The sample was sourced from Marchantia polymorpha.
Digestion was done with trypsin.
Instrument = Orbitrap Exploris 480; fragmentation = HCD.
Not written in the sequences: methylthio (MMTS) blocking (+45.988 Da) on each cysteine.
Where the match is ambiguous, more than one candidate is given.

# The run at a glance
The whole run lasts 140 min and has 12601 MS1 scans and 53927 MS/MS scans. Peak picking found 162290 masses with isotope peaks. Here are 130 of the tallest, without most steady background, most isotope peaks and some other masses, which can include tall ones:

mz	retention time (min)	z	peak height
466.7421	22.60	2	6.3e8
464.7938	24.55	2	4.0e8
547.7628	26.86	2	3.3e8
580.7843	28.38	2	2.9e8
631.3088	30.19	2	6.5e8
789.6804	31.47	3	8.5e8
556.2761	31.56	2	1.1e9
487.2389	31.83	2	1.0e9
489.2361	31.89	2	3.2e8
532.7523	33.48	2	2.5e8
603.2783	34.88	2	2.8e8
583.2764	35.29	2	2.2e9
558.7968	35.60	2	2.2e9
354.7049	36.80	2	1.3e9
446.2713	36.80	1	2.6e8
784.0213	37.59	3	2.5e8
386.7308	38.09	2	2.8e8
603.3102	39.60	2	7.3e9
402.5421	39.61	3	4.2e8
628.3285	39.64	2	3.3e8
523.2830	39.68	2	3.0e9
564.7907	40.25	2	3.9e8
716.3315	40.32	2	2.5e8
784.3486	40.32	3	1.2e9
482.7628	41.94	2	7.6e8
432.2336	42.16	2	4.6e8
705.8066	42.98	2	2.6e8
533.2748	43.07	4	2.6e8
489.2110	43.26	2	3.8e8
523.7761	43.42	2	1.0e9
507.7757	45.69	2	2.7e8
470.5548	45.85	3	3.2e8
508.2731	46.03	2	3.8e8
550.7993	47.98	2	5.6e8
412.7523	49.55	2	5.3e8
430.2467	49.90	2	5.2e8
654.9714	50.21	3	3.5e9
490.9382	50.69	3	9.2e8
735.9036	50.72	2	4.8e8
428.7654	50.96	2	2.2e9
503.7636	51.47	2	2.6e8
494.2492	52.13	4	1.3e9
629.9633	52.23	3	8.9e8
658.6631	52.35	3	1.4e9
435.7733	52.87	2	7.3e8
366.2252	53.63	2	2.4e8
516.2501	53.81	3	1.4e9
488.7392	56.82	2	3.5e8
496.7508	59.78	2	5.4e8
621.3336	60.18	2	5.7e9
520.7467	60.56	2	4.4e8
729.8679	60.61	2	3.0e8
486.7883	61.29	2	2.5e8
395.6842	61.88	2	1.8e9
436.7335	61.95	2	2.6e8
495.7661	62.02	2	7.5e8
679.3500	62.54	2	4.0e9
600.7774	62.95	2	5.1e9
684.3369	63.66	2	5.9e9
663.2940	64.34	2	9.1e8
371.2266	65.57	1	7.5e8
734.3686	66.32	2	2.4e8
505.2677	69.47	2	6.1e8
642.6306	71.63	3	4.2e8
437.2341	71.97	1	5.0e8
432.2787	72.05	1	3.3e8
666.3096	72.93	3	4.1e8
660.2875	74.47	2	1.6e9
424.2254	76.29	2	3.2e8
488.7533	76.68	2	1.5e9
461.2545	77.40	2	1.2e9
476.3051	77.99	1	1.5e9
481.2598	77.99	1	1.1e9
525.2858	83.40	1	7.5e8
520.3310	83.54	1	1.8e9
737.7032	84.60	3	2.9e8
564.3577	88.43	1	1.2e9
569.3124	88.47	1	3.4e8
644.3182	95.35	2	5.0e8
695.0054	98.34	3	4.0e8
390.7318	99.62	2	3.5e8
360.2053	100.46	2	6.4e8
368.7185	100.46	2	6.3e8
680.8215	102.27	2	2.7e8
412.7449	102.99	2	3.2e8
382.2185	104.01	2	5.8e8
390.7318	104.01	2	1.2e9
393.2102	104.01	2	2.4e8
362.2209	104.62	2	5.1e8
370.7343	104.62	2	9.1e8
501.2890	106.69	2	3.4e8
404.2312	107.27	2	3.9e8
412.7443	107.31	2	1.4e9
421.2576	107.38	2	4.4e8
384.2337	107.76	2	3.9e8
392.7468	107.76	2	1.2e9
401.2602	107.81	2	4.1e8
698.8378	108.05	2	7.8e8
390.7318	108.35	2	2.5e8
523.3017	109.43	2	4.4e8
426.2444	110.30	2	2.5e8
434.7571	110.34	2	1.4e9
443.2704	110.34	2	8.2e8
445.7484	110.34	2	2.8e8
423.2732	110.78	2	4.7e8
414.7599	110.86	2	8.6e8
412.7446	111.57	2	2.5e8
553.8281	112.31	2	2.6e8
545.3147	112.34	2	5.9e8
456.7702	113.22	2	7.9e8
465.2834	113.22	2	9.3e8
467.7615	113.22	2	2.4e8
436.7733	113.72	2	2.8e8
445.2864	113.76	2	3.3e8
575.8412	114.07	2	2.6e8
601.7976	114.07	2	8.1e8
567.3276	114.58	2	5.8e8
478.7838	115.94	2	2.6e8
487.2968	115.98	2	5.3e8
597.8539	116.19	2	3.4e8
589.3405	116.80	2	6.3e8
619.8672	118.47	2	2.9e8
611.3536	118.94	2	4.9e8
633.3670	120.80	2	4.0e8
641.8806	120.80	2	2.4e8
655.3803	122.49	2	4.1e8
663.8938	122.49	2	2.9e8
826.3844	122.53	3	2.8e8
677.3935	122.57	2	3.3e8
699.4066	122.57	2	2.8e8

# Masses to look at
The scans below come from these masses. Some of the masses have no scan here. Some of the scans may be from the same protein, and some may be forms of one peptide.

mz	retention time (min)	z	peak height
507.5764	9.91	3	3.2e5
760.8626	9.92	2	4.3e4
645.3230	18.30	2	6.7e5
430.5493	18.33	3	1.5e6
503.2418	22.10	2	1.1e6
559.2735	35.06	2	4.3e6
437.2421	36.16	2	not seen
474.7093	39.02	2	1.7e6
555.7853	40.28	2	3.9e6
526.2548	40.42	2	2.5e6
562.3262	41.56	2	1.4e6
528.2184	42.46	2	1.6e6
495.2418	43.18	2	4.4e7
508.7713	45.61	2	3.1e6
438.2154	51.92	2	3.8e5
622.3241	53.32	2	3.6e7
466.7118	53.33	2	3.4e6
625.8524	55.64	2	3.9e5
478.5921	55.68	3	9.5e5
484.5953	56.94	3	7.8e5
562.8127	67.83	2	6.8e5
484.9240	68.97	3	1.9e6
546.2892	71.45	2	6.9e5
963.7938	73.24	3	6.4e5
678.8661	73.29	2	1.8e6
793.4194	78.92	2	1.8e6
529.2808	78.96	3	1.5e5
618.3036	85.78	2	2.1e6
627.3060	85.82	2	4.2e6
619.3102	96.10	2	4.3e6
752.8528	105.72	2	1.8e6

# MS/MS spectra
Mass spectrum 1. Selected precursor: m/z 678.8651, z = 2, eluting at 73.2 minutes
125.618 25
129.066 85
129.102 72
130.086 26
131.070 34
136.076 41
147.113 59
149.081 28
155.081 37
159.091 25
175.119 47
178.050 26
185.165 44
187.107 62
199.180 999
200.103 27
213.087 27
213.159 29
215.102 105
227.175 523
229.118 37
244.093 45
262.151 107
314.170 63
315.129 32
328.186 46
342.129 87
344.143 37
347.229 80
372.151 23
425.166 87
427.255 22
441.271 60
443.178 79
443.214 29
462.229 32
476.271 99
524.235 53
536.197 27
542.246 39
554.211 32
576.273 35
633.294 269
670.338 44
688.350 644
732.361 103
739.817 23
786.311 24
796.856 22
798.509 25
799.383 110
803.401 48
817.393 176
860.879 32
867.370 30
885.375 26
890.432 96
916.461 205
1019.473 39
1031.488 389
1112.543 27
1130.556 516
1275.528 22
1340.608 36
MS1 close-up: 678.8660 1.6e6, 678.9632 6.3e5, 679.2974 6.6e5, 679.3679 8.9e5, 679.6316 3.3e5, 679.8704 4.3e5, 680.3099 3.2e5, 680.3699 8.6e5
Annotated peaks: [(147.113, "y1 +K"), (347.229, "y3 +TV"), (476.271, "y4 +E"), (688.350, "y6 +PD"), (817.393, "y7 +E"), (916.461, "y8 +V"), (1031.488, "y9 +D"), (1130.556, "y10 +V"), (227.175, "b2 +LI"), (441.271, "b4 +VD"), (129.102, "y1-18"), (130.086, "y1-17"), (670.338, "y6-18"), (799.383, "y7-18"), (1112.543, "y10-18"), (199.180, "a2"), (185.165, "internal-IV-28"), (187.107, "internal-VD-28"), (213.087, "internal-PD"), (213.159, "internal-IV"), (215.102, "internal-VD"), (229.118, "internal-VE"), (314.170, "internal-VDV"), (328.186, "internal-IVD"), (342.129, "internal-EPD"), (344.143, "internal-DVE"), (427.255, "internal-IVDV"), (443.178, "internal-PDET"), (443.214, "internal-VDVE"), (542.246, "internal-PDETV")]
Proposed sequence: LIVDVEPDETVK (99%)

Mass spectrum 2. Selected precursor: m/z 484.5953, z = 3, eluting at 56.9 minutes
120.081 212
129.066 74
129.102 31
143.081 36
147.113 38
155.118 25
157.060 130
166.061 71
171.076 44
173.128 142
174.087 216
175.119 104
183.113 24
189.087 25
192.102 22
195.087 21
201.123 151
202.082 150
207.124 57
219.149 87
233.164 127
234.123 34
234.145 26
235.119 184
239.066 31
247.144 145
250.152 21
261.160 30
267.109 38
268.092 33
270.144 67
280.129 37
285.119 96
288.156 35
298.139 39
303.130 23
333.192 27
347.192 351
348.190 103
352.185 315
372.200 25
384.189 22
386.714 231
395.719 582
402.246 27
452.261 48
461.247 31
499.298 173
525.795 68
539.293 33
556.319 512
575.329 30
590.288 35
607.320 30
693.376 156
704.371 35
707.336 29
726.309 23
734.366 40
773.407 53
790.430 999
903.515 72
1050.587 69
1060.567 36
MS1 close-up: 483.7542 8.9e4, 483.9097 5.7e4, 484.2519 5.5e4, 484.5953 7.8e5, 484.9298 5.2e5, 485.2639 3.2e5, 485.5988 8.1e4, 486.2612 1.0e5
Annotated peaks: [(175.119, "y1 +R"), (402.246, "y4 +GAV"), (499.298, "y5 +P"), (250.152, "y5^2"), (556.319, "y6 +G"), (693.376, "y7 +H"), (347.192, "y7^2"), (790.430, "y8 +P"), (395.719, "y8^2"), (903.515, "y9 +I"), (452.261, "y9^2"), (1050.587, "y10 +F"), (525.795, "y10^2"), (575.329, "y11^2 +V"), (202.082, "b2 +NS"), (303.130, "b3 +T"), (539.293, "y6-17"), (773.407, "y8-17"), (285.119, "b3-18"), (384.189, "b4-18"), (174.087, "a2"), (129.066, "internal-GA"), (171.076, "internal-ST-18"), (173.128, "internal-TV-28"), (183.113, "internal-TV-18"), (189.087, "internal-ST"), (195.087, "internal-HG"), (201.123, "internal-TV"), (207.124, "internal-PH-28"), (219.149, "internal-VF-28"), (233.164, "internal-FI-28"), (235.119, "internal-PH"), (247.144, "internal-VF"), (261.160, "internal-FI"), (270.144, "internal-STV-18"), (288.156, "internal-STV"), (348.190, "internal-TVF"), (120.081, "immonium F")]
Proposed sequence: NSTVFIPHGPGAVR (99%)

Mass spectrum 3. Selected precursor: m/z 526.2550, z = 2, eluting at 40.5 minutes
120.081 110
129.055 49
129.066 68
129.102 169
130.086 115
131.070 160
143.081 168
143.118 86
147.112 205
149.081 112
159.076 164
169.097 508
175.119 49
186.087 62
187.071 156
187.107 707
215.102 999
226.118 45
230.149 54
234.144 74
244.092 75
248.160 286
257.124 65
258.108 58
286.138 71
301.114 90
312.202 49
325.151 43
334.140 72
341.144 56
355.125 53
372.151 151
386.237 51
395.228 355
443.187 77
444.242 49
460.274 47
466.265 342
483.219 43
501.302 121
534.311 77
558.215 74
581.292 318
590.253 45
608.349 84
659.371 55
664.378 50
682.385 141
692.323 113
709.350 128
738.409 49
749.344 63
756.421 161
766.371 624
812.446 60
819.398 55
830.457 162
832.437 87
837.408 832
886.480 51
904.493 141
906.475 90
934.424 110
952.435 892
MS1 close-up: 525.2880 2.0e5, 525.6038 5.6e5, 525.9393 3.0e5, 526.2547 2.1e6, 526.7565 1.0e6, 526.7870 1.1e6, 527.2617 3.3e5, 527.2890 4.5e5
Annotated peaks: [(147.112, "y1 +K"), (248.160, "y2 +T"), (395.228, "y3 +F"), (466.265, "y4 +A"), (581.292, "y5 +D"), (709.350, "y6 +Q"), (766.371, "y7 +G"), (837.408, "y8 +A"), (952.435, "y9 +D"), (215.102, "b2 +VD"), (286.138, "b3 +A"), (129.102, "y1-18"), (130.086, "y1-17"), (230.149, "y2-18"), (692.323, "y6-17"), (749.344, "y7-17"), (819.398, "y8-18"), (934.424, "y9-18"), (325.151, "b4-18"), (187.107, "a2"), (129.066, "internal-AG"), (159.076, "internal-DA-28"), (186.087, "internal-GQ"), (187.071, "internal-DA"), (244.092, "internal-QD"), (257.124, "internal-AGQ"), (301.114, "internal-GQD"), (334.140, "internal-DAF"), (372.151, "internal-DAGQ"), (120.081, "immonium F")]
Proposed sequence: VDAGQDAFTK (99%)

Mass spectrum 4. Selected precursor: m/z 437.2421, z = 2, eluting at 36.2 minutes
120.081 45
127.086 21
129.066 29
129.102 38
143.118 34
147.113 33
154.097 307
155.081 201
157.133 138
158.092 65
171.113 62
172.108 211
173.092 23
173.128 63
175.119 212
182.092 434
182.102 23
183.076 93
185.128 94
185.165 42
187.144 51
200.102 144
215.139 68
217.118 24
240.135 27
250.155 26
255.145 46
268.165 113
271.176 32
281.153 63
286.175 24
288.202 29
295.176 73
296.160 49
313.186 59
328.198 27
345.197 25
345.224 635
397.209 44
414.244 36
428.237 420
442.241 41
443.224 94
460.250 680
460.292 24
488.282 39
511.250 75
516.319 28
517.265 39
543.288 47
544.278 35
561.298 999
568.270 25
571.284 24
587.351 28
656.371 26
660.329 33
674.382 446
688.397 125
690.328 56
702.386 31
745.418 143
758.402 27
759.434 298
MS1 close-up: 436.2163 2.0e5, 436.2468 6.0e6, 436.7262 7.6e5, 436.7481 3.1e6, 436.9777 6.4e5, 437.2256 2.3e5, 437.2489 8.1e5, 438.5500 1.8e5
Annotated peaks: [(175.119, "y1 +R"), (288.202, "y2 +L"), (345.224, "y3 +G"), (460.250, "y4 +N[+0.9840]"), (561.298, "y5 +T"), (281.153, "y5^2"), (674.382, "y6 +I"), (745.418, "y7 +A"), (200.102, "b2 +QA"), (313.186, "b3 +I"), (158.092, "y1-17"), (271.176, "y2-17"), (328.198, "y3-17"), (442.241, "y4-18"), (443.224, "y4-17"), (543.288, "y5-18"), (656.371, "y6-18"), (182.092, "b2-18"), (183.076, "b2-17"), (295.176, "b3-18"), (296.160, "b3-17"), (397.209, "b4-17"), (511.250, "b5-18"), (568.270, "b6-18"), (172.108, "a2"), (428.237, "parent-18^2"), (143.118, "internal-GL-28"), (157.133, "internal-AI-28"), (171.113, "internal-GL"), (185.128, "internal-AI"), (187.144, "internal-IT-28"), (215.139, "internal-IT"), (268.165, "internal-AIT-18"), (286.175, "internal-AIT")]
Proposed sequence: QAITN[+0.9840]GLR (99%)

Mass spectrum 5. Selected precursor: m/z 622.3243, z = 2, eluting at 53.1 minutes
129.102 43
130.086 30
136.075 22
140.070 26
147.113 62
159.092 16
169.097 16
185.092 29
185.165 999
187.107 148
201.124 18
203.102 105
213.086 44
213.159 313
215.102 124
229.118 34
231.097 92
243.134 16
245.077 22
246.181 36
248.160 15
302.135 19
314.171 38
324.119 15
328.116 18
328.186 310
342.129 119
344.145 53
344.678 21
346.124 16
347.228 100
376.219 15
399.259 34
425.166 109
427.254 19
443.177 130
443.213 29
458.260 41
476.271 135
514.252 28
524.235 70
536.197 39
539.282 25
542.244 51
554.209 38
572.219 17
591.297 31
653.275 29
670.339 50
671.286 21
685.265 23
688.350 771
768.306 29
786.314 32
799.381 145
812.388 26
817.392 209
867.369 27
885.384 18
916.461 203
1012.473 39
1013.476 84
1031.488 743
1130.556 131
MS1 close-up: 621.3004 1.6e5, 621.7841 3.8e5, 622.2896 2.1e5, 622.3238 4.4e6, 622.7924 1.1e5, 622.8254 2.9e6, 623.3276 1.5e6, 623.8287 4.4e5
Relative to scan 1, this peptide measures about 113.08 Da lighter. Recurring here: that scan's y1, y3, y4, y6, y7, y8, y9 and y10. Shifted by that mass: scan 1's b4 to 328.186 (b3 here).
Annotated peaks: [(147.113, "y1 +K"), (246.181, "y2 +V"), (347.228, "y3 +T"), (476.271, "y4 +E"), (591.297, "y5 +D"), (688.350, "y6 +P"), (344.678, "y6^2"), (817.392, "y7 +E"), (916.461, "y8 +V"), (1031.488, "y9 +D"), (1130.556, "y10 +V"), (213.159, "b2 +IV"), (328.186, "b3 +D"), (427.254, "b4 +V"), (129.102, "y1-18"), (130.086, "y1-17"), (458.260, "y4-18"), (670.339, "y6-18"), (799.381, "y7-18"), (1013.476, "y9-18"), (185.165, "a2"), (399.259, "a4"), (185.092, "internal-PD-28"), (187.107, "internal-VD-28"), (201.124, "internal-TV"), (203.102, "internal-ET-28"), (213.086, "internal-PD"), (215.102, "internal-VD"), (229.118, "internal-VE"), (231.097, "internal-ET"), (245.077, "internal-DE"), (314.171, "internal-VDV"), (324.119, "internal-EPD-18"), (328.116, "internal-DET-18"), (342.129, "internal-EPD"), (344.145, "internal-DVE"), (346.124, "internal-DET"), (443.177, "internal-PDET"), (443.213, "internal-VDVE"), (542.244, "internal-PDETV")]
Proposed sequence: IVDVEPDETVK (99%)

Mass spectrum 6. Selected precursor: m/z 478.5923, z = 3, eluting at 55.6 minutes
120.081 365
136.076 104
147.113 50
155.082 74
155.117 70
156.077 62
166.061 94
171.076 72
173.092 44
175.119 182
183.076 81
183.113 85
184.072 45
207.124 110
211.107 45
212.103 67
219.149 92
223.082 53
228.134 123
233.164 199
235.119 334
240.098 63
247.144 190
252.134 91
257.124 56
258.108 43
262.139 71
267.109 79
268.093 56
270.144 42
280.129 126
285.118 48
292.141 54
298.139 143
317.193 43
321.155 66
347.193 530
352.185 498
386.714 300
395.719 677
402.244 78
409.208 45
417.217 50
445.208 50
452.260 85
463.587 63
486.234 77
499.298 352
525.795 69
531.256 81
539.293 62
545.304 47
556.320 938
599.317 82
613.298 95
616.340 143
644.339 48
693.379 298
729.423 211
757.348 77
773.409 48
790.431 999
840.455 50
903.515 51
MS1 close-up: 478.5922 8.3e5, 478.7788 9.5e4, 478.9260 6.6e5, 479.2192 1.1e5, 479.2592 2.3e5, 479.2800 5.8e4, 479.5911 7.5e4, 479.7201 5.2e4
Compared with scan 2, this peptide measures about 18.01 Da lighter. The peaks in common include that scan's y6, y7, y7^2, y8, y8^2, y9, y9^2 and y10^2. Moved by the same mass: scan 2's b2 to 184.072, b3 to 285.118.
Annotated peaks: [(175.119, "y1 +R"), (402.244, "y4 +GAV"), (499.298, "y5 +P"), (556.320, "y6 +G"), (693.379, "y7 +H"), (347.193, "y7^2"), (790.431, "y8 +P"), (395.719, "y8^2"), (903.515, "y9 +I"), (452.260, "y9^2"), (525.795, "y10^2 +F"), (184.072, "b2 +NS[-18.0106]"), (285.118, "b3 +T"), (531.256, "b5 +VF"), (644.339, "b6 +I"), (539.293, "y6-17"), (773.409, "y8-17"), (166.061, "b2-18"), (267.109, "b3-18"), (268.093, "b3-17"), (156.077, "a2"), (257.124, "a3"), (155.082, "internal-GP"), (171.076, "internal-S[-18.0106]T"), (207.124, "internal-PH-28"), (212.103, "internal-GPG"), (219.149, "internal-VF-28"), (228.134, "internal-GAV"), (235.119, "internal-PH"), (247.144, "internal-VF"), (252.134, "internal-S[-18.0106]TV-18"), (270.144, "internal-S[-18.0106]TV"), (292.141, "internal-PHG"), (120.081, "immonium F")]
Proposed sequence: NS[-18.0106]TVFIPHGPGAVR (75%); or NST[-18.0106]VFIPHGPGAVR (15%)
The peaks do not settle the modification site.

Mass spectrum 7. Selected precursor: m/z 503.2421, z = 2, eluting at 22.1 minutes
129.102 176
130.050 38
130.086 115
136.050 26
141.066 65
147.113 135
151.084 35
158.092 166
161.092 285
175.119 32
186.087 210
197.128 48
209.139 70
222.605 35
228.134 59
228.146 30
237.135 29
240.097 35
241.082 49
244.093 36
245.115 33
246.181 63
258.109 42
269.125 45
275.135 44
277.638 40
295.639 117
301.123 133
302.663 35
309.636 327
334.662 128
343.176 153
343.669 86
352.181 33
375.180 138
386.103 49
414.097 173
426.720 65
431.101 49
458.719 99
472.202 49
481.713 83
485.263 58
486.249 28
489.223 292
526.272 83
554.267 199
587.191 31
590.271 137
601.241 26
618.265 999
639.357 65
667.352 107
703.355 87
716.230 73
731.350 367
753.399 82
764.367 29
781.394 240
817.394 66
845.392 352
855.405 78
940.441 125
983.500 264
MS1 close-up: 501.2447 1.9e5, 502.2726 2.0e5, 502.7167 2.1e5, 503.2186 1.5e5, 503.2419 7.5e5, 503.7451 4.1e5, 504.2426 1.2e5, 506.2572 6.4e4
Annotated peaks: [(161.092, "y2 +AA"), (275.135, "y3 +N"), (228.146, "b2 +RA"), (375.180, "b3 +M[+15.9949]"), (489.223, "b4 +N"), (245.115, "b4^2"), (618.265, "b5 +E"), (309.636, "b5^2"), (731.350, "b6 +I"), (845.392, "b7 +N"), (458.719, "b8^2 +A"), (258.109, "y3-17"), (472.202, "b4-17"), (554.267, "b5-64"), (601.241, "b5-17"), (301.123, "b5-17^2"), (667.352, "b6-64"), (781.394, "b7-64"), (590.271, "a5"), (703.355, "a6"), (817.394, "a7"), (158.092, "internal-NA-28"), (186.087, "internal-NA"), (228.134, "internal-IN"), (244.093, "internal-NE")]
Proposed sequence: RAM[+15.9949]NEINAA (99%)

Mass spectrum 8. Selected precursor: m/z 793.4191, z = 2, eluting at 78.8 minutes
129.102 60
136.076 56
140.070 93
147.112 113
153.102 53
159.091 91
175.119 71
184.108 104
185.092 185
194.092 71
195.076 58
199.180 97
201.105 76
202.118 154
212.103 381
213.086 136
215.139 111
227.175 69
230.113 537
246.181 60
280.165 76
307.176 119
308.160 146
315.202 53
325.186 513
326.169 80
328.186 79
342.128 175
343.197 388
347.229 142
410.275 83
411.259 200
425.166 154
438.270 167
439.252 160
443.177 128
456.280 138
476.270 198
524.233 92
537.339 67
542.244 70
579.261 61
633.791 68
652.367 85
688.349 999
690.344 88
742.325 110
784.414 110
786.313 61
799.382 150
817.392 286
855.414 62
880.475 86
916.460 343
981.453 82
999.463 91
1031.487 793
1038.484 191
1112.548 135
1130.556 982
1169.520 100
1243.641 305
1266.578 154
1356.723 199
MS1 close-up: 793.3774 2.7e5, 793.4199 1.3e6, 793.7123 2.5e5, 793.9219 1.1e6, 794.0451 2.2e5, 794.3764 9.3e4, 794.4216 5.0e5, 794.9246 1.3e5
Compared with scan 1, the neutral mass is about 229.11 Da heavier. The peaks in common include that scan's y1, y3, y4, y6, y7, y8, y9 and y10. Moved by the same mass: scan 1's b2 to 456.280 (b4 here).
Annotated peaks: [(147.112, "y1 +K"), (246.181, "y2 +V"), (347.229, "y3 +T"), (476.270, "y4 +E"), (688.349, "y6 +PD"), (817.392, "y7 +E"), (916.460, "y8 +V"), (1031.487, "y9 +D"), (1130.556, "y10 +V"), (1243.641, "y11 +I"), (1356.723, "y12 +L"), (230.113, "b2 +QT"), (343.197, "b3 +L"), (456.280, "b4 +I"), (129.102, "y1-18"), (799.382, "y7-18"), (1112.548, "y10-18"), (212.103, "b2-18"), (213.086, "b2-17"), (325.186, "b3-18"), (326.169, "b3-17"), (438.270, "b4-18"), (439.252, "b4-17"), (537.339, "b5-18"), (652.367, "b6-18"), (880.475, "b8-18"), (202.118, "a2"), (315.202, "a3"), (784.414, "parent-18^2"), (199.180, "internal-LI-28"), (215.139, "internal-TL"), (227.175, "internal-LI"), (328.186, "internal-IVD"), (342.128, "internal-EPD"), (443.177, "internal-PDET"), (542.244, "internal-PDETV")]
Proposed sequence: QTLIVDVEPDETVK (99%)

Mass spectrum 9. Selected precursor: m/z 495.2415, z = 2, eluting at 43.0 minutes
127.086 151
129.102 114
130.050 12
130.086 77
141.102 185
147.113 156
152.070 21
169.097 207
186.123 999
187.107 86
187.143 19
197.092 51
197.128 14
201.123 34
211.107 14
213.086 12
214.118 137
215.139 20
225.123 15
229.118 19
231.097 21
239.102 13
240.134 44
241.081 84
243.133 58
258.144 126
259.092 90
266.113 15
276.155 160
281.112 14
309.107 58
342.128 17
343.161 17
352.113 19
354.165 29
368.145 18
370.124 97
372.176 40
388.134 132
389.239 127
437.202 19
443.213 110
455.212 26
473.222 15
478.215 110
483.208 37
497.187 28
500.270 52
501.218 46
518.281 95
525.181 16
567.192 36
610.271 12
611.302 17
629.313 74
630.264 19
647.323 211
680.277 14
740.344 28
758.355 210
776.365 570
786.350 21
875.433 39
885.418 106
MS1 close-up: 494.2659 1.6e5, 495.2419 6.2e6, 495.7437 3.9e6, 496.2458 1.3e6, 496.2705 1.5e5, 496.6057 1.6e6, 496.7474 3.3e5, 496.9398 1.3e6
Annotated peaks: [(147.113, "y1 +K"), (276.155, "y2 +E"), (389.239, "y3 +L"), (518.281, "y4 +E"), (647.323, "y5 +E"), (776.365, "y6 +E"), (875.433, "y7 +V"), (214.118, "b2 +NV"), (343.161, "b3 +E"), (129.102, "y1-18"), (130.086, "y1-17"), (258.144, "y2-18"), (500.270, "y4-18"), (629.313, "y5-18"), (758.355, "y6-18"), (197.092, "b2-17"), (186.123, "a2"), (201.123, "internal-VE-28"), (211.107, "internal-VE-18"), (215.139, "internal-EL-28"), (225.123, "internal-EL-18"), (229.118, "internal-VE"), (231.097, "internal-EE-28"), (241.081, "internal-EE-18"), (243.133, "internal-EL"), (259.092, "internal-EE"), (354.165, "internal-EEL-18"), (370.124, "internal-EEE-18"), (372.176, "internal-EEL"), (388.134, "internal-EEE"), (501.218, "internal-EEEL")]
Proposed sequence: NVEEELEK (99%)

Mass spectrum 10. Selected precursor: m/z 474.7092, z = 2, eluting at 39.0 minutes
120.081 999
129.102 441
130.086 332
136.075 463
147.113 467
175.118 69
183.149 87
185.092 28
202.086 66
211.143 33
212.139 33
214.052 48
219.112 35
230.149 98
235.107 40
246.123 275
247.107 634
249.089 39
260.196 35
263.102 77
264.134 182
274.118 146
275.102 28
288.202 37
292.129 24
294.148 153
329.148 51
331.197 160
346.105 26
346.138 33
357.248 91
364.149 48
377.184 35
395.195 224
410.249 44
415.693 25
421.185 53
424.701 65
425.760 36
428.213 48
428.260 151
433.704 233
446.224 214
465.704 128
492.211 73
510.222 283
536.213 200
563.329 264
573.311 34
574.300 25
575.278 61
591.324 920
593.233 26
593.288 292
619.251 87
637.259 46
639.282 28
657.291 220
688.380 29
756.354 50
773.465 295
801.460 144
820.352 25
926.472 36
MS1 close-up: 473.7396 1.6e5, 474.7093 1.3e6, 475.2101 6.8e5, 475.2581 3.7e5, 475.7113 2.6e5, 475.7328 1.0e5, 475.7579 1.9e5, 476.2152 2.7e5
Annotated peaks: [(147.113, "y1 +K"), (294.148, "y2 +M[+15.9949]"), (395.195, "y3 +T"), (510.222, "y4 +D"), (657.291, "y5 +F"), (329.148, "y5^2"), (820.352, "y6 +Y"), (292.129, "b2 +QY"), (129.102, "y1-18"), (130.086, "y1-17"), (230.149, "y2-64"), (331.197, "y3-64"), (377.184, "y3-18"), (446.224, "y4-64"), (492.211, "y4-18"), (593.288, "y5-64"), (639.282, "y5-18"), (756.354, "y6-64"), (274.118, "b2-18"), (275.102, "b2-17"), (421.185, "b3-18"), (536.213, "b4-18"), (637.259, "b5-18"), (264.134, "a2"), (465.704, "parent-18^2"), (235.107, "internal-FD-28"), (249.089, "internal-TM[+15.9949]"), (263.102, "internal-FD"), (346.138, "internal-FDT-18"), (364.149, "internal-FDT"), (120.081, "immonium F"), (136.075, "immonium Y")]
Proposed sequence: QYFDTM[+15.9949]K (99%)

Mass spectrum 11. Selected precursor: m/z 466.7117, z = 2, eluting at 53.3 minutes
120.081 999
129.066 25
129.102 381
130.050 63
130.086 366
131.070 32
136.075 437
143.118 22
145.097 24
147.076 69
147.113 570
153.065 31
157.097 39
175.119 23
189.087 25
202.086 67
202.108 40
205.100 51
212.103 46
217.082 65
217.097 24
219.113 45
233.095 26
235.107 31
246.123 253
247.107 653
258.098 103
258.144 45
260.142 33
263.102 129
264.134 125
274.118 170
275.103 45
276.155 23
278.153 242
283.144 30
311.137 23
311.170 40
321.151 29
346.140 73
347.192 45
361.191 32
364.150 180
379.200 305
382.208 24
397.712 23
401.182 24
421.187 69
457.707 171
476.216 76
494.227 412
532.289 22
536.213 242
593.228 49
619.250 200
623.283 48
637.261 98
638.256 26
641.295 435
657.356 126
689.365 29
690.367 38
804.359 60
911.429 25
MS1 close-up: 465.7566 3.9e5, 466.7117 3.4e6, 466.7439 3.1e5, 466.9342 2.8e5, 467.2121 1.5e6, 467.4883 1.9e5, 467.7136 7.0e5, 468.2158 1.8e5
Compared with scan 10, this peptide measures about 16.00 Da lighter. The peaks in common include scan 10's y1. Moved by the same mass, divided by the ion's charge: scan 10's y2 to 278.153, y3 to 379.200, y4 to 494.227, y5 to 641.295, y5^2 to 321.151.
Annotated peaks: [(147.113, "y1 +K"), (278.153, "y2 +M"), (379.200, "y3 +T"), (494.227, "y4 +D"), (641.295, "y5 +F"), (321.151, "y5^2"), (804.359, "y6 +Y"), (129.102, "y1-18"), (130.086, "y1-17"), (260.142, "y2-18"), (361.191, "y3-18"), (476.216, "y4-18"), (623.283, "y5-18"), (274.118, "b2-18"), (275.103, "b2-17"), (421.187, "b3-18"), (536.213, "b4-18"), (637.261, "b5-18"), (264.134, "a2"), (457.707, "parent-18^2"), (189.087, "internal-DT-28"), (205.100, "internal-TM-28"), (217.082, "internal-DT"), (233.095, "internal-TM"), (235.107, "internal-FD-28"), (263.102, "internal-FD"), (283.144, "internal-YF-28"), (311.137, "internal-YF"), (346.140, "internal-FDT-18"), (364.150, "internal-FDT"), (120.081, "immonium F"), (136.075, "immonium Y")]
Proposed sequence: QYFDTMK (99%)

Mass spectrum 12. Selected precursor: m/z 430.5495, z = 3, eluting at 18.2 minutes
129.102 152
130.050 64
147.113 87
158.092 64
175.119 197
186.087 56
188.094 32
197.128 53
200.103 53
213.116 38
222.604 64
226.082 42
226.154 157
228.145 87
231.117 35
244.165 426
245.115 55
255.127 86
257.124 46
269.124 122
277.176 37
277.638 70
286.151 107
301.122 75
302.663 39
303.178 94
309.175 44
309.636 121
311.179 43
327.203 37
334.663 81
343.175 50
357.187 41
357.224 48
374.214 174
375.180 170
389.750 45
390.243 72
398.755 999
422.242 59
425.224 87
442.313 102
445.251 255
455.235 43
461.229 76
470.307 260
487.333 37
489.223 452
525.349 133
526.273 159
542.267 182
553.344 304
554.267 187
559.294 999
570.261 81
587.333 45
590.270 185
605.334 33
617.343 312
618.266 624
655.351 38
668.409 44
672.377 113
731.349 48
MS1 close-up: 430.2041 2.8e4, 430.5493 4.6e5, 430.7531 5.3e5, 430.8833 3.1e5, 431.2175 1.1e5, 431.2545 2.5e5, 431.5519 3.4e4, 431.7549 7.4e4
Against scan 7, this peptide measures about 284.16 Da heavier. Recurring here: that scan's b2, b3, b4, b4^2, b5, b5^2 and b6. Moved by the same mass: scan 7's y2 to 445.251 (y4 here), y3 to 559.294 (y5 here).
Annotated peaks: [(175.119, "y1 +R"), (303.178, "y2 +Q"), (374.214, "y3 +A"), (445.251, "y4 +A"), (559.294, "y5 +N"), (672.377, "y6 +I"), (228.145, "b2 +RA"), (375.180, "b3 +M[+15.9949]"), (188.094, "b3^2"), (489.223, "b4 +N"), (245.115, "b4^2"), (618.266, "b5 +E"), (309.636, "b5^2"), (731.349, "b6 +I"), (158.092, "y1-17"), (286.151, "y2-17"), (357.187, "y3-17"), (542.267, "y5-17"), (655.351, "y6-17"), (425.224, "b4-64"), (554.267, "b5-64"), (301.122, "b5-17^2"), (461.229, "a4"), (590.270, "a5"), (186.087, "internal-NA"), (200.103, "internal-AQ"), (257.124, "internal-NAA")]
Proposed sequence: RAM[+15.9949]NEINAAQR (99%)

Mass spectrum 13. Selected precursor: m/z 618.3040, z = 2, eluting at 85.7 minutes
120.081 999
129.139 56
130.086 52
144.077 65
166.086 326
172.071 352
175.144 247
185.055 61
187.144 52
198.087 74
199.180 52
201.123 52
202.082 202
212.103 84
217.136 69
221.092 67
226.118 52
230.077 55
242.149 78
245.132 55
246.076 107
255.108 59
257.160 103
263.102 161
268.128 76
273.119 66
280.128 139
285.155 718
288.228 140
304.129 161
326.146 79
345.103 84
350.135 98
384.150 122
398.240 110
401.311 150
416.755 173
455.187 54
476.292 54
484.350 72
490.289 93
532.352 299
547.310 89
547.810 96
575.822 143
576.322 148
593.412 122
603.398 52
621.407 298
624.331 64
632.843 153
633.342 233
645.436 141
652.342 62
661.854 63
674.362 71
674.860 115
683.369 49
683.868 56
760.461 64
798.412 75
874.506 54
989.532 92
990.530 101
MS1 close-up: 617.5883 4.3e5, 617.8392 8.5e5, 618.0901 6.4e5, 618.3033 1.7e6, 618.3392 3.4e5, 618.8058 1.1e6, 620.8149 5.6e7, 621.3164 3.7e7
Annotated peaks: [(166.086, "y1 +F"), (280.128, "y2 +N"), (172.071, "b2 +NG"), (285.155, "b3 +L"), (398.240, "b4 +L"), (798.412, "b9"), (263.102, "y2-17"), (350.135, "y3-17"), (268.128, "b3-17"), (652.342, "b7-18"), (144.077, "a2"), (257.160, "a3"), (255.108, "internal-QGS-18"), (273.119, "internal-QGS"), (120.081, "immonium F")]
Proposed sequence: NGLLQGSAGASNF (99%)

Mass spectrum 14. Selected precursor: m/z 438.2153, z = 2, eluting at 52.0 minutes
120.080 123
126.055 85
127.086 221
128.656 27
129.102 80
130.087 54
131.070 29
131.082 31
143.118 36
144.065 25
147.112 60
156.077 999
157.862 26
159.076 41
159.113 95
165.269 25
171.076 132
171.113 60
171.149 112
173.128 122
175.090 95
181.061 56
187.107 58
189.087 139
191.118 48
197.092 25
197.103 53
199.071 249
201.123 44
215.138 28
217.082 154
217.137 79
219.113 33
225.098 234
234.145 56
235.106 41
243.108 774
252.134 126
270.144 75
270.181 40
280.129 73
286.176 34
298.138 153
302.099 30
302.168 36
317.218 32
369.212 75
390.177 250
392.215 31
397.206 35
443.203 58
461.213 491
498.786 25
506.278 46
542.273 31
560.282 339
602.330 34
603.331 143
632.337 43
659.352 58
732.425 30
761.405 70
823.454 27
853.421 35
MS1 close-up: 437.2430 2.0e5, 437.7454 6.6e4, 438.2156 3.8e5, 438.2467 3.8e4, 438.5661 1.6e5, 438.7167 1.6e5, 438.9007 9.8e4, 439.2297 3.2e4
Annotated peaks: [(156.077, "y1 +H"), (243.108, "y2 +S"), (390.177, "y3 +F"), (461.213, "y4 +A"), (560.282, "y5 +V"), (659.352, "y6 +V"), (217.082, "b2 +ES"), (225.098, "y2-18"), (443.203, "y4-18"), (542.273, "y5-18"), (199.071, "b2-18"), (298.138, "b3-18"), (397.206, "b4-18"), (189.087, "a2"), (143.118, "internal-VA-28"), (159.113, "internal-SV-28"), (171.113, "internal-VA"), (187.107, "internal-SV"), (191.118, "internal-AF-28"), (219.113, "internal-AF"), (235.106, "internal-FS"), (270.181, "internal-VVA"), (286.176, "internal-SVV"), (120.080, "immonium F")]
Proposed sequence: ESVVAFSH (99%)

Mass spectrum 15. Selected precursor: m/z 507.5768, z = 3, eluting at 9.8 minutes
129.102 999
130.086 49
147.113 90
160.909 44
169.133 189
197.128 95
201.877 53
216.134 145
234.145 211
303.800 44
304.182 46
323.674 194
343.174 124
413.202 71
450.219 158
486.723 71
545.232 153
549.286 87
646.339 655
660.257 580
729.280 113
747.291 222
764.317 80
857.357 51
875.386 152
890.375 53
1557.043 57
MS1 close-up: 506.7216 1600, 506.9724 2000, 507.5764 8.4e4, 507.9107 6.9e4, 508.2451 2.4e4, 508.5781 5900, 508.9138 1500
Annotated peaks: [(147.113, "y1 +K"), (234.145, "y2 +S"), (450.219, "y4 +SE"), (549.286, "y5 +V"), (646.339, "y6 +P"), (323.674, "y6^2"), (343.174, "b3 +RAD"), (545.232, "b5 +SD"), (660.257, "b6 +D"), (747.291, "b7 +S"), (875.386, "b8 +K"), (486.723, "b9^2 +P"), (129.102, "y1-18"), (130.086, "y1-17"), (216.134, "y2-18"), (729.280, "b7-18"), (169.133, "internal-PV-28"), (197.128, "internal-PV"), (413.202, "internal-PVSE")]
Proposed sequence: RADSDDSKPVSESK (99%)

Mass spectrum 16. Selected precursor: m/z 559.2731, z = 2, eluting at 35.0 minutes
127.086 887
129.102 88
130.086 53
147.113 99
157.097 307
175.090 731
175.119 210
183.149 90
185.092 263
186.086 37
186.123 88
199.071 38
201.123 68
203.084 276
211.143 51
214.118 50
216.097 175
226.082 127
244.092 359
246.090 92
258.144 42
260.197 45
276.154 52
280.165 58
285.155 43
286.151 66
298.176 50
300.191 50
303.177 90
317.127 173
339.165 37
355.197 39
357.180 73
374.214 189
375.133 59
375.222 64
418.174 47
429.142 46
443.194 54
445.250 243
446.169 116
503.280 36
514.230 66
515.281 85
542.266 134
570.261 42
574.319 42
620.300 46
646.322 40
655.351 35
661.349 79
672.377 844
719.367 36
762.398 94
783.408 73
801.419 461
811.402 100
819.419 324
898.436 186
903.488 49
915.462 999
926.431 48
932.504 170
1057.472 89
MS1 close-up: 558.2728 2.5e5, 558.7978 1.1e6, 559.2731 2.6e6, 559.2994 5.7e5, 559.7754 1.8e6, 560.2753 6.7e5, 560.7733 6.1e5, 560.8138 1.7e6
Against scan 12, the neutral mass is about 172.10 Da lighter. Shared peaks include scan 12's y1, y2, y3, y4 and y6. Moved by the same mass: that scan's b3 to 203.084 (b2 here), b4 to 317.127 (b3 here), b5 to 446.169 (b4 here).
Annotated peaks: [(175.119, "y1 +R"), (303.177, "y2 +Q"), (374.214, "y3 +A"), (445.250, "y4 +A"), (672.377, "y6 +IN"), (801.419, "y7 +E"), (915.462, "y8 +N"), (203.084, "b2 +AM"), (317.127, "b3 +N"), (446.169, "b4 +E"), (286.151, "y2-17"), (542.266, "y5-17"), (655.351, "y6-17"), (783.408, "y7-18"), (898.436, "y8-17"), (429.142, "b4-17"), (175.090, "a2"), (418.174, "a4"), (186.086, "internal-NA"), (216.097, "internal-NE-28"), (226.082, "internal-NE-18"), (244.092, "internal-NE"), (246.090, "internal-MN"), (375.133, "internal-MNE")]
Proposed sequence: AMNEINAAQR (99%)
Looks chimeric with: SPLGTSAQVEK, charge 2, m/z 558.80; its peaks: y1 147.113, b2 185.092, y2 276.154, b3 298.176, b4 355.197, y3 375.222, y4 503.280, y5 574.319, y6 661.349, y7 762.398, y8 819.419, y9 932.504

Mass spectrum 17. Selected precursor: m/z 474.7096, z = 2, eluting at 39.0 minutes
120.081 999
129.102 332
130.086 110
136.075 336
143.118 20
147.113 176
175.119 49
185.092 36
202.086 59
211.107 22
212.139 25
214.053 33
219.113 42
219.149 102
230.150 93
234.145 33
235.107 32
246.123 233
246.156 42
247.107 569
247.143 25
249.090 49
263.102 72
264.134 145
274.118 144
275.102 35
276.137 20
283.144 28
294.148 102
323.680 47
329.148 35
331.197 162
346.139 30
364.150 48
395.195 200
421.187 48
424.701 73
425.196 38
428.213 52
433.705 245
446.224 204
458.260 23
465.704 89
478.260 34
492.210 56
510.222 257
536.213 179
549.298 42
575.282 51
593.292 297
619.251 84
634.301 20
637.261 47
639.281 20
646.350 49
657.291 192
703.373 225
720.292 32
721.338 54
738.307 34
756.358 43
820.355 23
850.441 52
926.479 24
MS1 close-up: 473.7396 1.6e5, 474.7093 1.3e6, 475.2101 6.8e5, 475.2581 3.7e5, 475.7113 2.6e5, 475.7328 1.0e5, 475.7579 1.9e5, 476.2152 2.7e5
Same precursor as scan 10 and at about the same time. Recurring here: scan 10's y1, y2, y3, y4, y5, y5^2 and y6.
Annotated peaks: [(147.113, "y1 +K"), (294.148, "y2 +M[+15.9949]"), (395.195, "y3 +T"), (510.222, "y4 +D"), (657.291, "y5 +F"), (329.148, "y5^2"), (820.355, "y6 +Y"), (129.102, "y1-18"), (130.086, "y1-17"), (230.150, "y2-64"), (276.137, "y2-18"), (331.197, "y3-64"), (446.224, "y4-64"), (492.210, "y4-18"), (593.292, "y5-64"), (639.281, "y5-18"), (756.358, "y6-64"), (274.118, "b2-18"), (275.102, "b2-17"), (421.187, "b3-18"), (536.213, "b4-18"), (637.261, "b5-18"), (738.307, "b6-64"), (264.134, "a2"), (465.704, "parent-18^2"), (235.107, "internal-FD-28"), (249.090, "internal-TM[+15.9949]"), (263.102, "internal-FD"), (346.139, "internal-FDT-18"), (364.150, "internal-FDT"), (120.081, "immonium F"), (136.075, "immonium Y")]
Proposed sequence: QYFDTM[+15.9949]K (99%)

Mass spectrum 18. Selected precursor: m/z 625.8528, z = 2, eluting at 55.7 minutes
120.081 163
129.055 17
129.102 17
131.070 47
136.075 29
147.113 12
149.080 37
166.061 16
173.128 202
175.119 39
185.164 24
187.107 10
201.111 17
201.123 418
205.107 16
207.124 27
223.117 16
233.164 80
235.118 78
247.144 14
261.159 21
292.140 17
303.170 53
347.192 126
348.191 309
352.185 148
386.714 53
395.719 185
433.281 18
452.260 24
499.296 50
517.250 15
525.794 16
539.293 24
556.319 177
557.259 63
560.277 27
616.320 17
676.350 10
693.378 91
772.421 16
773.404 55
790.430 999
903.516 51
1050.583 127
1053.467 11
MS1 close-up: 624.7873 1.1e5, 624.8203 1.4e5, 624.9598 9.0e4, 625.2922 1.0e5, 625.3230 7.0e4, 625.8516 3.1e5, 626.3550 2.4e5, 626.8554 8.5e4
Relative to scan 2, this peptide measures about 201.07 Da lighter. Recurring here: that scan's y7, y7^2, y8, y8^2, y9, y9^2, y10 and y10^2.
Annotated peaks: [(175.119, "y1 +R"), (499.296, "y5"), (556.319, "y6 +G"), (693.378, "y7 +H"), (347.192, "y7^2"), (790.430, "y8 +P"), (395.719, "y8^2"), (903.516, "y9 +I"), (452.260, "y9^2"), (1050.583, "y10 +F"), (525.794, "y10^2"), (201.123, "b2 +TV"), (348.191, "b3 +F"), (539.293, "y6-17"), (676.350, "y7-17"), (773.404, "y8-17"), (173.128, "a2"), (207.124, "internal-PH-28"), (233.164, "internal-FI-28"), (235.118, "internal-PH"), (247.144, "internal-VF"), (261.159, "internal-FI"), (292.140, "internal-PHG"), (517.250, "internal-PHGPGA"), (120.081, "immonium F")]
Proposed sequence: TVFIPHGPGAVR (99%)

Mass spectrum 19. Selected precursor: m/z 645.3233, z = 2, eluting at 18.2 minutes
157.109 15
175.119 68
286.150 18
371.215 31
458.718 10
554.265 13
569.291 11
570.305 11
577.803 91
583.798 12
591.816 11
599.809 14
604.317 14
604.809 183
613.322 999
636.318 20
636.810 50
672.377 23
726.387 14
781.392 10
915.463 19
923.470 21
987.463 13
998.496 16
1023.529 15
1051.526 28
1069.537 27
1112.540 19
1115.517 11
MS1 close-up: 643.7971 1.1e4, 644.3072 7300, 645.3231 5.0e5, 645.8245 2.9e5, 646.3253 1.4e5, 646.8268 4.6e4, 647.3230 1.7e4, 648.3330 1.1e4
Against scan 16, this peptide measures about 172.10 Da heavier. Shared peaks include scan 16's y1, y6 and y8.
Annotated peaks: [(175.119, "y1 +R"), (672.377, "y6"), (915.463, "y8 +NE"), (458.718, "b8^2"), (987.463, "b9 +A"), (1115.517, "b10 +Q"), (157.109, "y1-18"), (286.150, "y2-17"), (998.496, "y9-64"), (1069.537, "y10-64"), (554.265, "b5-64"), (781.392, "b7-64"), (923.470, "b9-64"), (1051.526, "b10-64"), (613.322, "parent-64^2"), (636.318, "parent-18^2"), (636.810, "parent-17^2")]
Proposed sequence: RAM[+15.9949]NEINAAQR (90%)

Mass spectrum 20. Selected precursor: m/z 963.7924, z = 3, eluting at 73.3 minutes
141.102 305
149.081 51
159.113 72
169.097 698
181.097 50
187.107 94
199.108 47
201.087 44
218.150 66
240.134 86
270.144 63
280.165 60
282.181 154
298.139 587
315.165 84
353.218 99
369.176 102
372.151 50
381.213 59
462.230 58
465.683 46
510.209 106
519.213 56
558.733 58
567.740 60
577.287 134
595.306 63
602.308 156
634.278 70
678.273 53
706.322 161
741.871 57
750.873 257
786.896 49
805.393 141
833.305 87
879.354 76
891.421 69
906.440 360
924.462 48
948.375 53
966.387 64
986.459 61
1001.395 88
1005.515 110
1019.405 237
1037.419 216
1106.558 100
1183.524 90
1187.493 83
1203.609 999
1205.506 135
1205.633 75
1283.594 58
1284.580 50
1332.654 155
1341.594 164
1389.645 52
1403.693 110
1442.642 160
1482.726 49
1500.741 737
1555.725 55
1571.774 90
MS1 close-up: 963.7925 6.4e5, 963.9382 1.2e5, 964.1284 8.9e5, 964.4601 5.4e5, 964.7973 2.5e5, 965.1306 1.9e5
Annotated peaks: [(218.150, "y2 +AK"), (577.287, "y5 +TEE"), (706.322, "y6 +E"), (805.393, "y7 +V"), (906.440, "y8 +T"), (1005.515, "y9 +V"), (1106.558, "y10 +T"), (1203.609, "y11 +P"), (602.308, "y11^2"), (1332.654, "y12 +E"), (1403.693, "y13 +A"), (1500.741, "y14 +P"), (750.873, "y14^2"), (1571.774, "y15 +A"), (187.107, "b2 +SV"), (315.165, "b3 +Q"), (678.273, "b6 +SEM[+15.9949]"), (879.354, "b9 +GGS"), (966.387, "b10 +S"), (1037.419, "b11 +A"), (1205.506, "b13 +PA"), (1389.645, "b15 +LA"), (1482.726, "y14-18"), (741.871, "y14-18^2"), (169.097, "b2-18"), (298.139, "b3-17"), (948.375, "b10-18"), (1019.405, "b11-18"), (1187.493, "b13-18"), (159.113, "a2"), (181.097, "internal-PT-18"), (199.108, "internal-PT"), (201.087, "internal-AE"), (240.134, "internal-APA"), (282.181, "internal-PAL"), (353.218, "internal-APAL"), (369.176, "internal-APAE"), (595.306, "internal-PAEPTV")]
Proposed sequence: SVQSEM[+15.9949]GGSSAPALAPAEPTVTVETEEAK (99%)

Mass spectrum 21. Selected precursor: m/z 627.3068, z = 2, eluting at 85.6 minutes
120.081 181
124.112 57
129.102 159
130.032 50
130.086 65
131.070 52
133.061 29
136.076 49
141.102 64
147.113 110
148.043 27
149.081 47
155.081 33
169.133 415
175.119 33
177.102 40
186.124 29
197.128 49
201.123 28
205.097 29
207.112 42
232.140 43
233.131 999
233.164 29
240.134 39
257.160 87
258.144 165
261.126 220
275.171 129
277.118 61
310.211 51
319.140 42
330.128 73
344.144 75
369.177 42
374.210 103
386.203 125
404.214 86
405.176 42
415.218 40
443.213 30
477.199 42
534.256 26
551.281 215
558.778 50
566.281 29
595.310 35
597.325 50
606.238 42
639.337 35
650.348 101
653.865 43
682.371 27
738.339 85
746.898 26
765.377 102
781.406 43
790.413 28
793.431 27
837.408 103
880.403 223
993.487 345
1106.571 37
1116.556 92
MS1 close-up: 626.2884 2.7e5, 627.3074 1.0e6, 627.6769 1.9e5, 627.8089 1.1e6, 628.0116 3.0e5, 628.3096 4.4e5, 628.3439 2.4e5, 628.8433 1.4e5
Annotated peaks: [(147.113, "y1 +K"), (275.171, "y2 +Q"), (404.214, "y3 +E"), (551.281, "y4 +F"), (650.348, "y5 +V"), (765.377, "y6 +D"), (880.403, "y7 +D"), (993.487, "y8 +L"), (1106.571, "y9 +I"), (261.126, "b2 +M[+15.9949]I"), (374.210, "b3 +L"), (129.102, "y1-18"), (130.086, "y1-17"), (257.160, "y2-18"), (258.144, "y2-17"), (386.203, "y3-18"), (534.256, "y4-17"), (197.128, "b2-64"), (310.211, "b3-64"), (639.337, "b6-64"), (233.131, "a2"), (595.310, "parent-64^2"), (277.118, "internal-FE"), (330.128, "internal-DDV"), (344.144, "internal-LDD"), (405.176, "internal-FEQ"), (443.213, "internal-LDDV"), (477.199, "internal-DDVF"), (120.081, "immonium F")]
Proposed sequence: M[+15.9949]ILDDVFEQK (99%)

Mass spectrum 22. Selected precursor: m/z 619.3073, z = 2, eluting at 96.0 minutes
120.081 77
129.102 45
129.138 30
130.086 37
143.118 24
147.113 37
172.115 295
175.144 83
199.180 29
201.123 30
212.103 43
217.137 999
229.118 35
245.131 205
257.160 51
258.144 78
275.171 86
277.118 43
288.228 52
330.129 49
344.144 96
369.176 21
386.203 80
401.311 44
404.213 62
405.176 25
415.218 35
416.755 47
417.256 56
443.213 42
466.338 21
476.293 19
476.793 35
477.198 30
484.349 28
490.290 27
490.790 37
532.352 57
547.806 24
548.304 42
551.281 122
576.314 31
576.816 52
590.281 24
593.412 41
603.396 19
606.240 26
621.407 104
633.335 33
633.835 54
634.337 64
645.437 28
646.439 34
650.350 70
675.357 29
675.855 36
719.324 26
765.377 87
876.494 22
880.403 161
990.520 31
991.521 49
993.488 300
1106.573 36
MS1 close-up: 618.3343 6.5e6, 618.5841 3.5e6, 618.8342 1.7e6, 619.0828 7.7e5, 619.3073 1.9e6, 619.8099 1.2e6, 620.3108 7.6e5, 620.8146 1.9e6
Against scan 21, the neutral mass is about 16.00 Da lighter. Recurring here: that scan's y2, y3, y4, y5, y6, y7, y8 and y9. Moved by the same mass: scan 21's b2 to 245.131.
Annotated peaks: [(147.113, "y1 +K"), (275.171, "y2 +Q"), (404.213, "y3 +E"), (551.281, "y4 +F"), (650.350, "y5 +V"), (765.377, "y6 +D"), (880.403, "y7 +D"), (993.488, "y8 +L"), (1106.573, "y9 +I"), (245.131, "b2 +MI"), (129.102, "y1-18"), (130.086, "y1-17"), (257.160, "y2-18"), (258.144, "y2-17"), (386.203, "y3-18"), (217.137, "a2"), (201.123, "internal-LD-28"), (229.118, "internal-LD"), (277.118, "internal-FE"), (330.129, "internal-DDV"), (344.144, "internal-LDD"), (405.176, "internal-FEQ"), (443.213, "internal-LDDV"), (477.198, "internal-DDVF"), (120.081, "immonium F")]
Proposed sequence: MILDDVFEQK (99%)

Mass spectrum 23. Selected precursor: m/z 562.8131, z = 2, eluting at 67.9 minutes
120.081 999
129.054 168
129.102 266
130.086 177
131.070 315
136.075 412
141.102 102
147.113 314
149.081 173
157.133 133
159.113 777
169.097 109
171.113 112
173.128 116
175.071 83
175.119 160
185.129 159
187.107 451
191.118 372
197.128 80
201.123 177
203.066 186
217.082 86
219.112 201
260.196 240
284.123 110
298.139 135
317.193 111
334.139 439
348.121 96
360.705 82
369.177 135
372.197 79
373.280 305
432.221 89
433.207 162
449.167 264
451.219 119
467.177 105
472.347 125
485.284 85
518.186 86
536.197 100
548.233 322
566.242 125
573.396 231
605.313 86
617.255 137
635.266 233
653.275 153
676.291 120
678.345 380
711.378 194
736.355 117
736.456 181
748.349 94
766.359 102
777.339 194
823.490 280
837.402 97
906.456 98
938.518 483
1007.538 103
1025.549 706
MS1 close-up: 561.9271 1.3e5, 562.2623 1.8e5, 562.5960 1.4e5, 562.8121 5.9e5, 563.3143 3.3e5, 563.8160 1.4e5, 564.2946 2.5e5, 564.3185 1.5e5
Annotated peaks: [(147.113, "y1 +K"), (260.196, "y2 +L"), (373.280, "y3 +I"), (472.347, "y4 +V"), (573.396, "y5 +T"), (736.456, "y6 +Y"), (823.490, "y7 +S"), (938.518, "y8 +D"), (1025.549, "y9 +S"), (187.107, "b2 +VS"), (653.275, "b6"), (129.102, "y1-18"), (130.086, "y1-17"), (1007.538, "y9-18"), (169.097, "b2-18"), (284.123, "b3-18"), (635.266, "b6-18"), (159.113, "a2"), (173.128, "internal-TV-28"), (175.071, "internal-SD-28"), (201.123, "internal-TV"), (203.066, "internal-SD"), (451.219, "internal-SYTV"), (467.177, "internal-DSYT"), (136.075, "immonium Y")]
Proposed sequence: VSDSYTVILK (99%)

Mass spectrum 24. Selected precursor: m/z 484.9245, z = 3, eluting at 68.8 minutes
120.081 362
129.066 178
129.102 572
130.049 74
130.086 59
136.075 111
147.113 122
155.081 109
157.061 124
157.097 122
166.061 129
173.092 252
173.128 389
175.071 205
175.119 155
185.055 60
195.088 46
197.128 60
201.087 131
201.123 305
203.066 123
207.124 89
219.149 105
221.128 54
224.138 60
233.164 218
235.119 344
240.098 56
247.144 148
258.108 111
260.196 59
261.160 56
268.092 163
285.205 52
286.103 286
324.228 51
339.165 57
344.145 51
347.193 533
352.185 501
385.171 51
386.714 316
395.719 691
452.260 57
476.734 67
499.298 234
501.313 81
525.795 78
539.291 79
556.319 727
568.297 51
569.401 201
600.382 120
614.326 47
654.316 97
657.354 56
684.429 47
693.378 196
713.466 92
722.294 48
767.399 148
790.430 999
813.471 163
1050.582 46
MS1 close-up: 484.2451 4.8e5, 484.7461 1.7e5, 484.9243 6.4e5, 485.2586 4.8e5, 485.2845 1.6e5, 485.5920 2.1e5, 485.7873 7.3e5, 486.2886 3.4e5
Relative to scan 2, the neutral mass is about 0.99 Da heavier. The peaks in common include scan 2's y6, y7, y7^2, y8, y8^2, y9^2, y10 and y10^2. Moved by the same mass: that scan's b2 to 203.066.
Annotated peaks: [(175.119, "y1 +R"), (499.298, "y5"), (556.319, "y6 +G"), (693.378, "y7 +H"), (347.193, "y7^2"), (790.430, "y8 +P"), (395.719, "y8^2"), (452.260, "y9^2 +I"), (1050.582, "y10 +F"), (525.795, "y10^2"), (203.066, "b2 +N[+0.9840]S"), (539.291, "y6-17"), (185.055, "b2-18"), (286.103, "b3-18"), (385.171, "b4-18"), (175.071, "a2"), (129.066, "internal-GA"), (155.081, "internal-GP"), (173.128, "internal-TV-28"), (195.088, "internal-HG"), (201.123, "internal-TV"), (207.124, "internal-PH-28"), (219.149, "internal-VF-28"), (233.164, "internal-FI-28"), (235.119, "internal-PH"), (247.144, "internal-VF"), (261.160, "internal-FI"), (120.081, "immonium F")]
Proposed sequence: N[+0.9840]STVFIPHGPGAVR (98%)

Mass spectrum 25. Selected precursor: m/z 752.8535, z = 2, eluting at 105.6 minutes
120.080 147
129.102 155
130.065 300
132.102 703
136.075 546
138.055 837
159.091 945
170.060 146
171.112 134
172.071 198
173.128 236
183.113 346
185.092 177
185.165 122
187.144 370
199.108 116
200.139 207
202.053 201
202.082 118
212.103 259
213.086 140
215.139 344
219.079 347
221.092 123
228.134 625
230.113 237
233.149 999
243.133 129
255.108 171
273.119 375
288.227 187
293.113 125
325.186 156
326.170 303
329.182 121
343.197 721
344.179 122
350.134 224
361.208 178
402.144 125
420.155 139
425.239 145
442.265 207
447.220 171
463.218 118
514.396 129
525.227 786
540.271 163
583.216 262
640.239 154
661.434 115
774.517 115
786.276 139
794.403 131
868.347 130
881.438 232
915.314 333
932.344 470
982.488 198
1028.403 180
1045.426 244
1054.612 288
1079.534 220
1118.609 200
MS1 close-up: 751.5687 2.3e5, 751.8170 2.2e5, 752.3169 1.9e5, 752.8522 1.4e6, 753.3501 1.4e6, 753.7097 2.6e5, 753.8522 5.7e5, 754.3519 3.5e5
Annotated peaks: [(132.102, "y1 +L"), (233.149, "y2 +T"), (361.208, "y3 +Q"), (219.079, "b2 +AM[+15.9949]"), (420.155, "b4 +SN"), (583.216, "b5 +Y"), (640.239, "b6 +G"), (932.344, "b8 +YE"), (1045.426, "b9 +I"), (215.139, "y2-18"), (343.197, "y3-18"), (344.179, "y3-17"), (442.265, "y4-18"), (402.144, "b4-18"), (786.276, "b7-17"), (868.347, "b8-64"), (915.314, "b8-17"), (1028.403, "b9-17"), (329.182, "internal-VQT"), (350.134, "internal-GYE"), (463.218, "internal-GYEI"), (136.075, "immonium Y")]
Proposed sequence: AM[+15.9949]SNYGYEIVQTL (99%)

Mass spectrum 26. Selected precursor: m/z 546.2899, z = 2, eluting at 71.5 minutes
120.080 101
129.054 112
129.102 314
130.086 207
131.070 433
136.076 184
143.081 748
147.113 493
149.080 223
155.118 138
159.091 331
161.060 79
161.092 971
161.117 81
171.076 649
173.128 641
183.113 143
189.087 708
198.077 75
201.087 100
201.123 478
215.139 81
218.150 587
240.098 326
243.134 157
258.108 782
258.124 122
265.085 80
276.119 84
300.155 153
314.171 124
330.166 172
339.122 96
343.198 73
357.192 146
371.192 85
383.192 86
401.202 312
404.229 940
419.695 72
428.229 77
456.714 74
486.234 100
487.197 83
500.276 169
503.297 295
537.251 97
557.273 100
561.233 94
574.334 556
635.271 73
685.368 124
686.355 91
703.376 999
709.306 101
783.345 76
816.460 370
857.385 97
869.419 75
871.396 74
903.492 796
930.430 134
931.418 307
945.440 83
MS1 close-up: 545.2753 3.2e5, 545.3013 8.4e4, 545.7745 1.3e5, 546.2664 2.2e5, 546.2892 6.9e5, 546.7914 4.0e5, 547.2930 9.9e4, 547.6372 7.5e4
Annotated peaks: [(147.113, "y1 +K"), (218.150, "y2 +A"), (404.229, "y3 +W"), (503.297, "y4 +V"), (574.334, "y5 +A"), (703.376, "y6 +E"), (816.460, "y7 +L"), (903.492, "y8 +S"), (189.087, "b2 +ST"), (276.119, "b3 +S"), (129.102, "y1-18"), (130.086, "y1-17"), (201.123, "y2-17"), (685.368, "y6-18"), (686.355, "y6-17"), (171.076, "b2-18"), (258.108, "b3-18"), (371.192, "b4-18"), (161.092, "a2"), (201.087, "internal-EA"), (215.139, "internal-LE-28"), (243.134, "internal-LE"), (258.124, "internal-WA"), (300.155, "internal-EAV"), (314.171, "internal-LEA"), (330.166, "internal-SLE"), (357.192, "internal-AVW"), (401.202, "internal-SLEA"), (428.229, "internal-AVWA"), (486.234, "internal-EAVW"), (159.091, "immonium W")]
Proposed sequence: STSLEAVWAK (99%)

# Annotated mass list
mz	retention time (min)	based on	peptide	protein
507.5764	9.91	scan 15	RADSDDSKPVSESK	Nuclear/nucleolar GTPase 2 (A0A176VU66)
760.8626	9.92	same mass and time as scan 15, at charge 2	RADSDDSKPVSESK	Nuclear/nucleolar GTPase 2 (A0A176VU66)
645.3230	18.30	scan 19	RAM[+15.9949]NEINAAQR	Band 7 domain-containing protein (A0A176VVM3)
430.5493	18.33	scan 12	RAM[+15.9949]NEINAAQR	Band 7 domain-containing protein (A0A176VVM3)
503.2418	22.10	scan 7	RAM[+15.9949]NEINAA	Band 7 domain-containing protein (A0A176VVM3)
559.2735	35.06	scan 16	AMNEINAAQR	Band 7 domain-containing protein (A0A176VVM3)
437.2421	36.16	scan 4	QAITN[+0.9840]GLR	a variant or close relative of Band 7 domain-containing protein (A0A176VVM3)
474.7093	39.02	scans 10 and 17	QYFDTM[+15.9949]K	Band 7 domain-containing protein (A0A176VVM3)
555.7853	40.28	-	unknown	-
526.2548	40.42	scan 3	VDAGQDAFTK	Nuclear/nucleolar GTPase 2 (A0A176VU66)
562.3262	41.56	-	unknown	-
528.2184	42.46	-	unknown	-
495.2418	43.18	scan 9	NVEEELEK	Band 7 domain-containing protein (A0A176VVM3)
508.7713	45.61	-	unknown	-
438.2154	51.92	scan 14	ESVVAFSH	Band 7 domain-containing protein (A0A176VVM3)
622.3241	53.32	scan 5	IVDVEPDETVK	Band 7 domain-containing protein (A0A176VVM3)
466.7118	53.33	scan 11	QYFDTMK	Band 7 domain-containing protein (A0A176VVM3)
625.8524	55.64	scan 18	TVFIPHGPGAVR	Band 7 domain-containing protein (A0A176VVM3)
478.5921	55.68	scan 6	NS[-18.0106]TVFIPHGPGAVR (site uncertain)	Band 7 domain-containing protein (A0A176VVM3)
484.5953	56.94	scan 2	NSTVFIPHGPGAVR	Band 7 domain-containing protein (A0A176VVM3)
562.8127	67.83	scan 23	VSDSYTVILK	Nuclear/nucleolar GTPase 2 (A0A176VU66)
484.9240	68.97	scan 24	N[+0.9840]STVFIPHGPGAVR	Band 7 domain-containing protein (A0A176VVM3)
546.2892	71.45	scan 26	STSLEAVWAK	signal-recognition-particle GTPase (A0A176VSE4)
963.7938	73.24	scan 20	SVQSEM[+15.9949]GGSSAPALAPAEPTVTVETEEAK	Nuclear/nucleolar GTPase 2 (A0A176VU66)
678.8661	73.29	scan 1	LIVDVEPDETVK	Band 7 domain-containing protein (A0A176VVM3)
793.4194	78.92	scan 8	QTLIVDVEPDETVK	Band 7 domain-containing protein (A0A176VVM3)
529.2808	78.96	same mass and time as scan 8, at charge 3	QTLIVDVEPDETVK	Band 7 domain-containing protein (A0A176VVM3)
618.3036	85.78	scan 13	NGLLQGSAGASNF	Band 7 domain-containing protein (A0A176VVM3)
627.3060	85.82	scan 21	M[+15.9949]ILDDVFEQK	Band 7 domain-containing protein (A0A176VVM3)
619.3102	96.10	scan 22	MILDDVFEQK	Band 7 domain-containing protein (A0A176VVM3)
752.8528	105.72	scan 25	AM[+15.9949]SNYGYEIVQTL	Band 7 domain-containing protein (A0A176VVM3)

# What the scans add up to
- Scans 1, 2, 4, 5, 6, 7, 8, 9, 10, 11, 12, 13, 14, 16, 17, 18, 19, 21, 22, 24 and 25: 15 peptides of Band 7 domain-containing protein (AXG93_2931s1000, A0A176VVM3) or of its close relatives.
- Scans 3, 15, 20 and 23: 4 peptides of Nuclear/nucleolar GTPase 2 (AXG93_4343s1040, A0A176VU66). These scans cover residues 98-107, 160-169 and 578-620 of its 643 residues.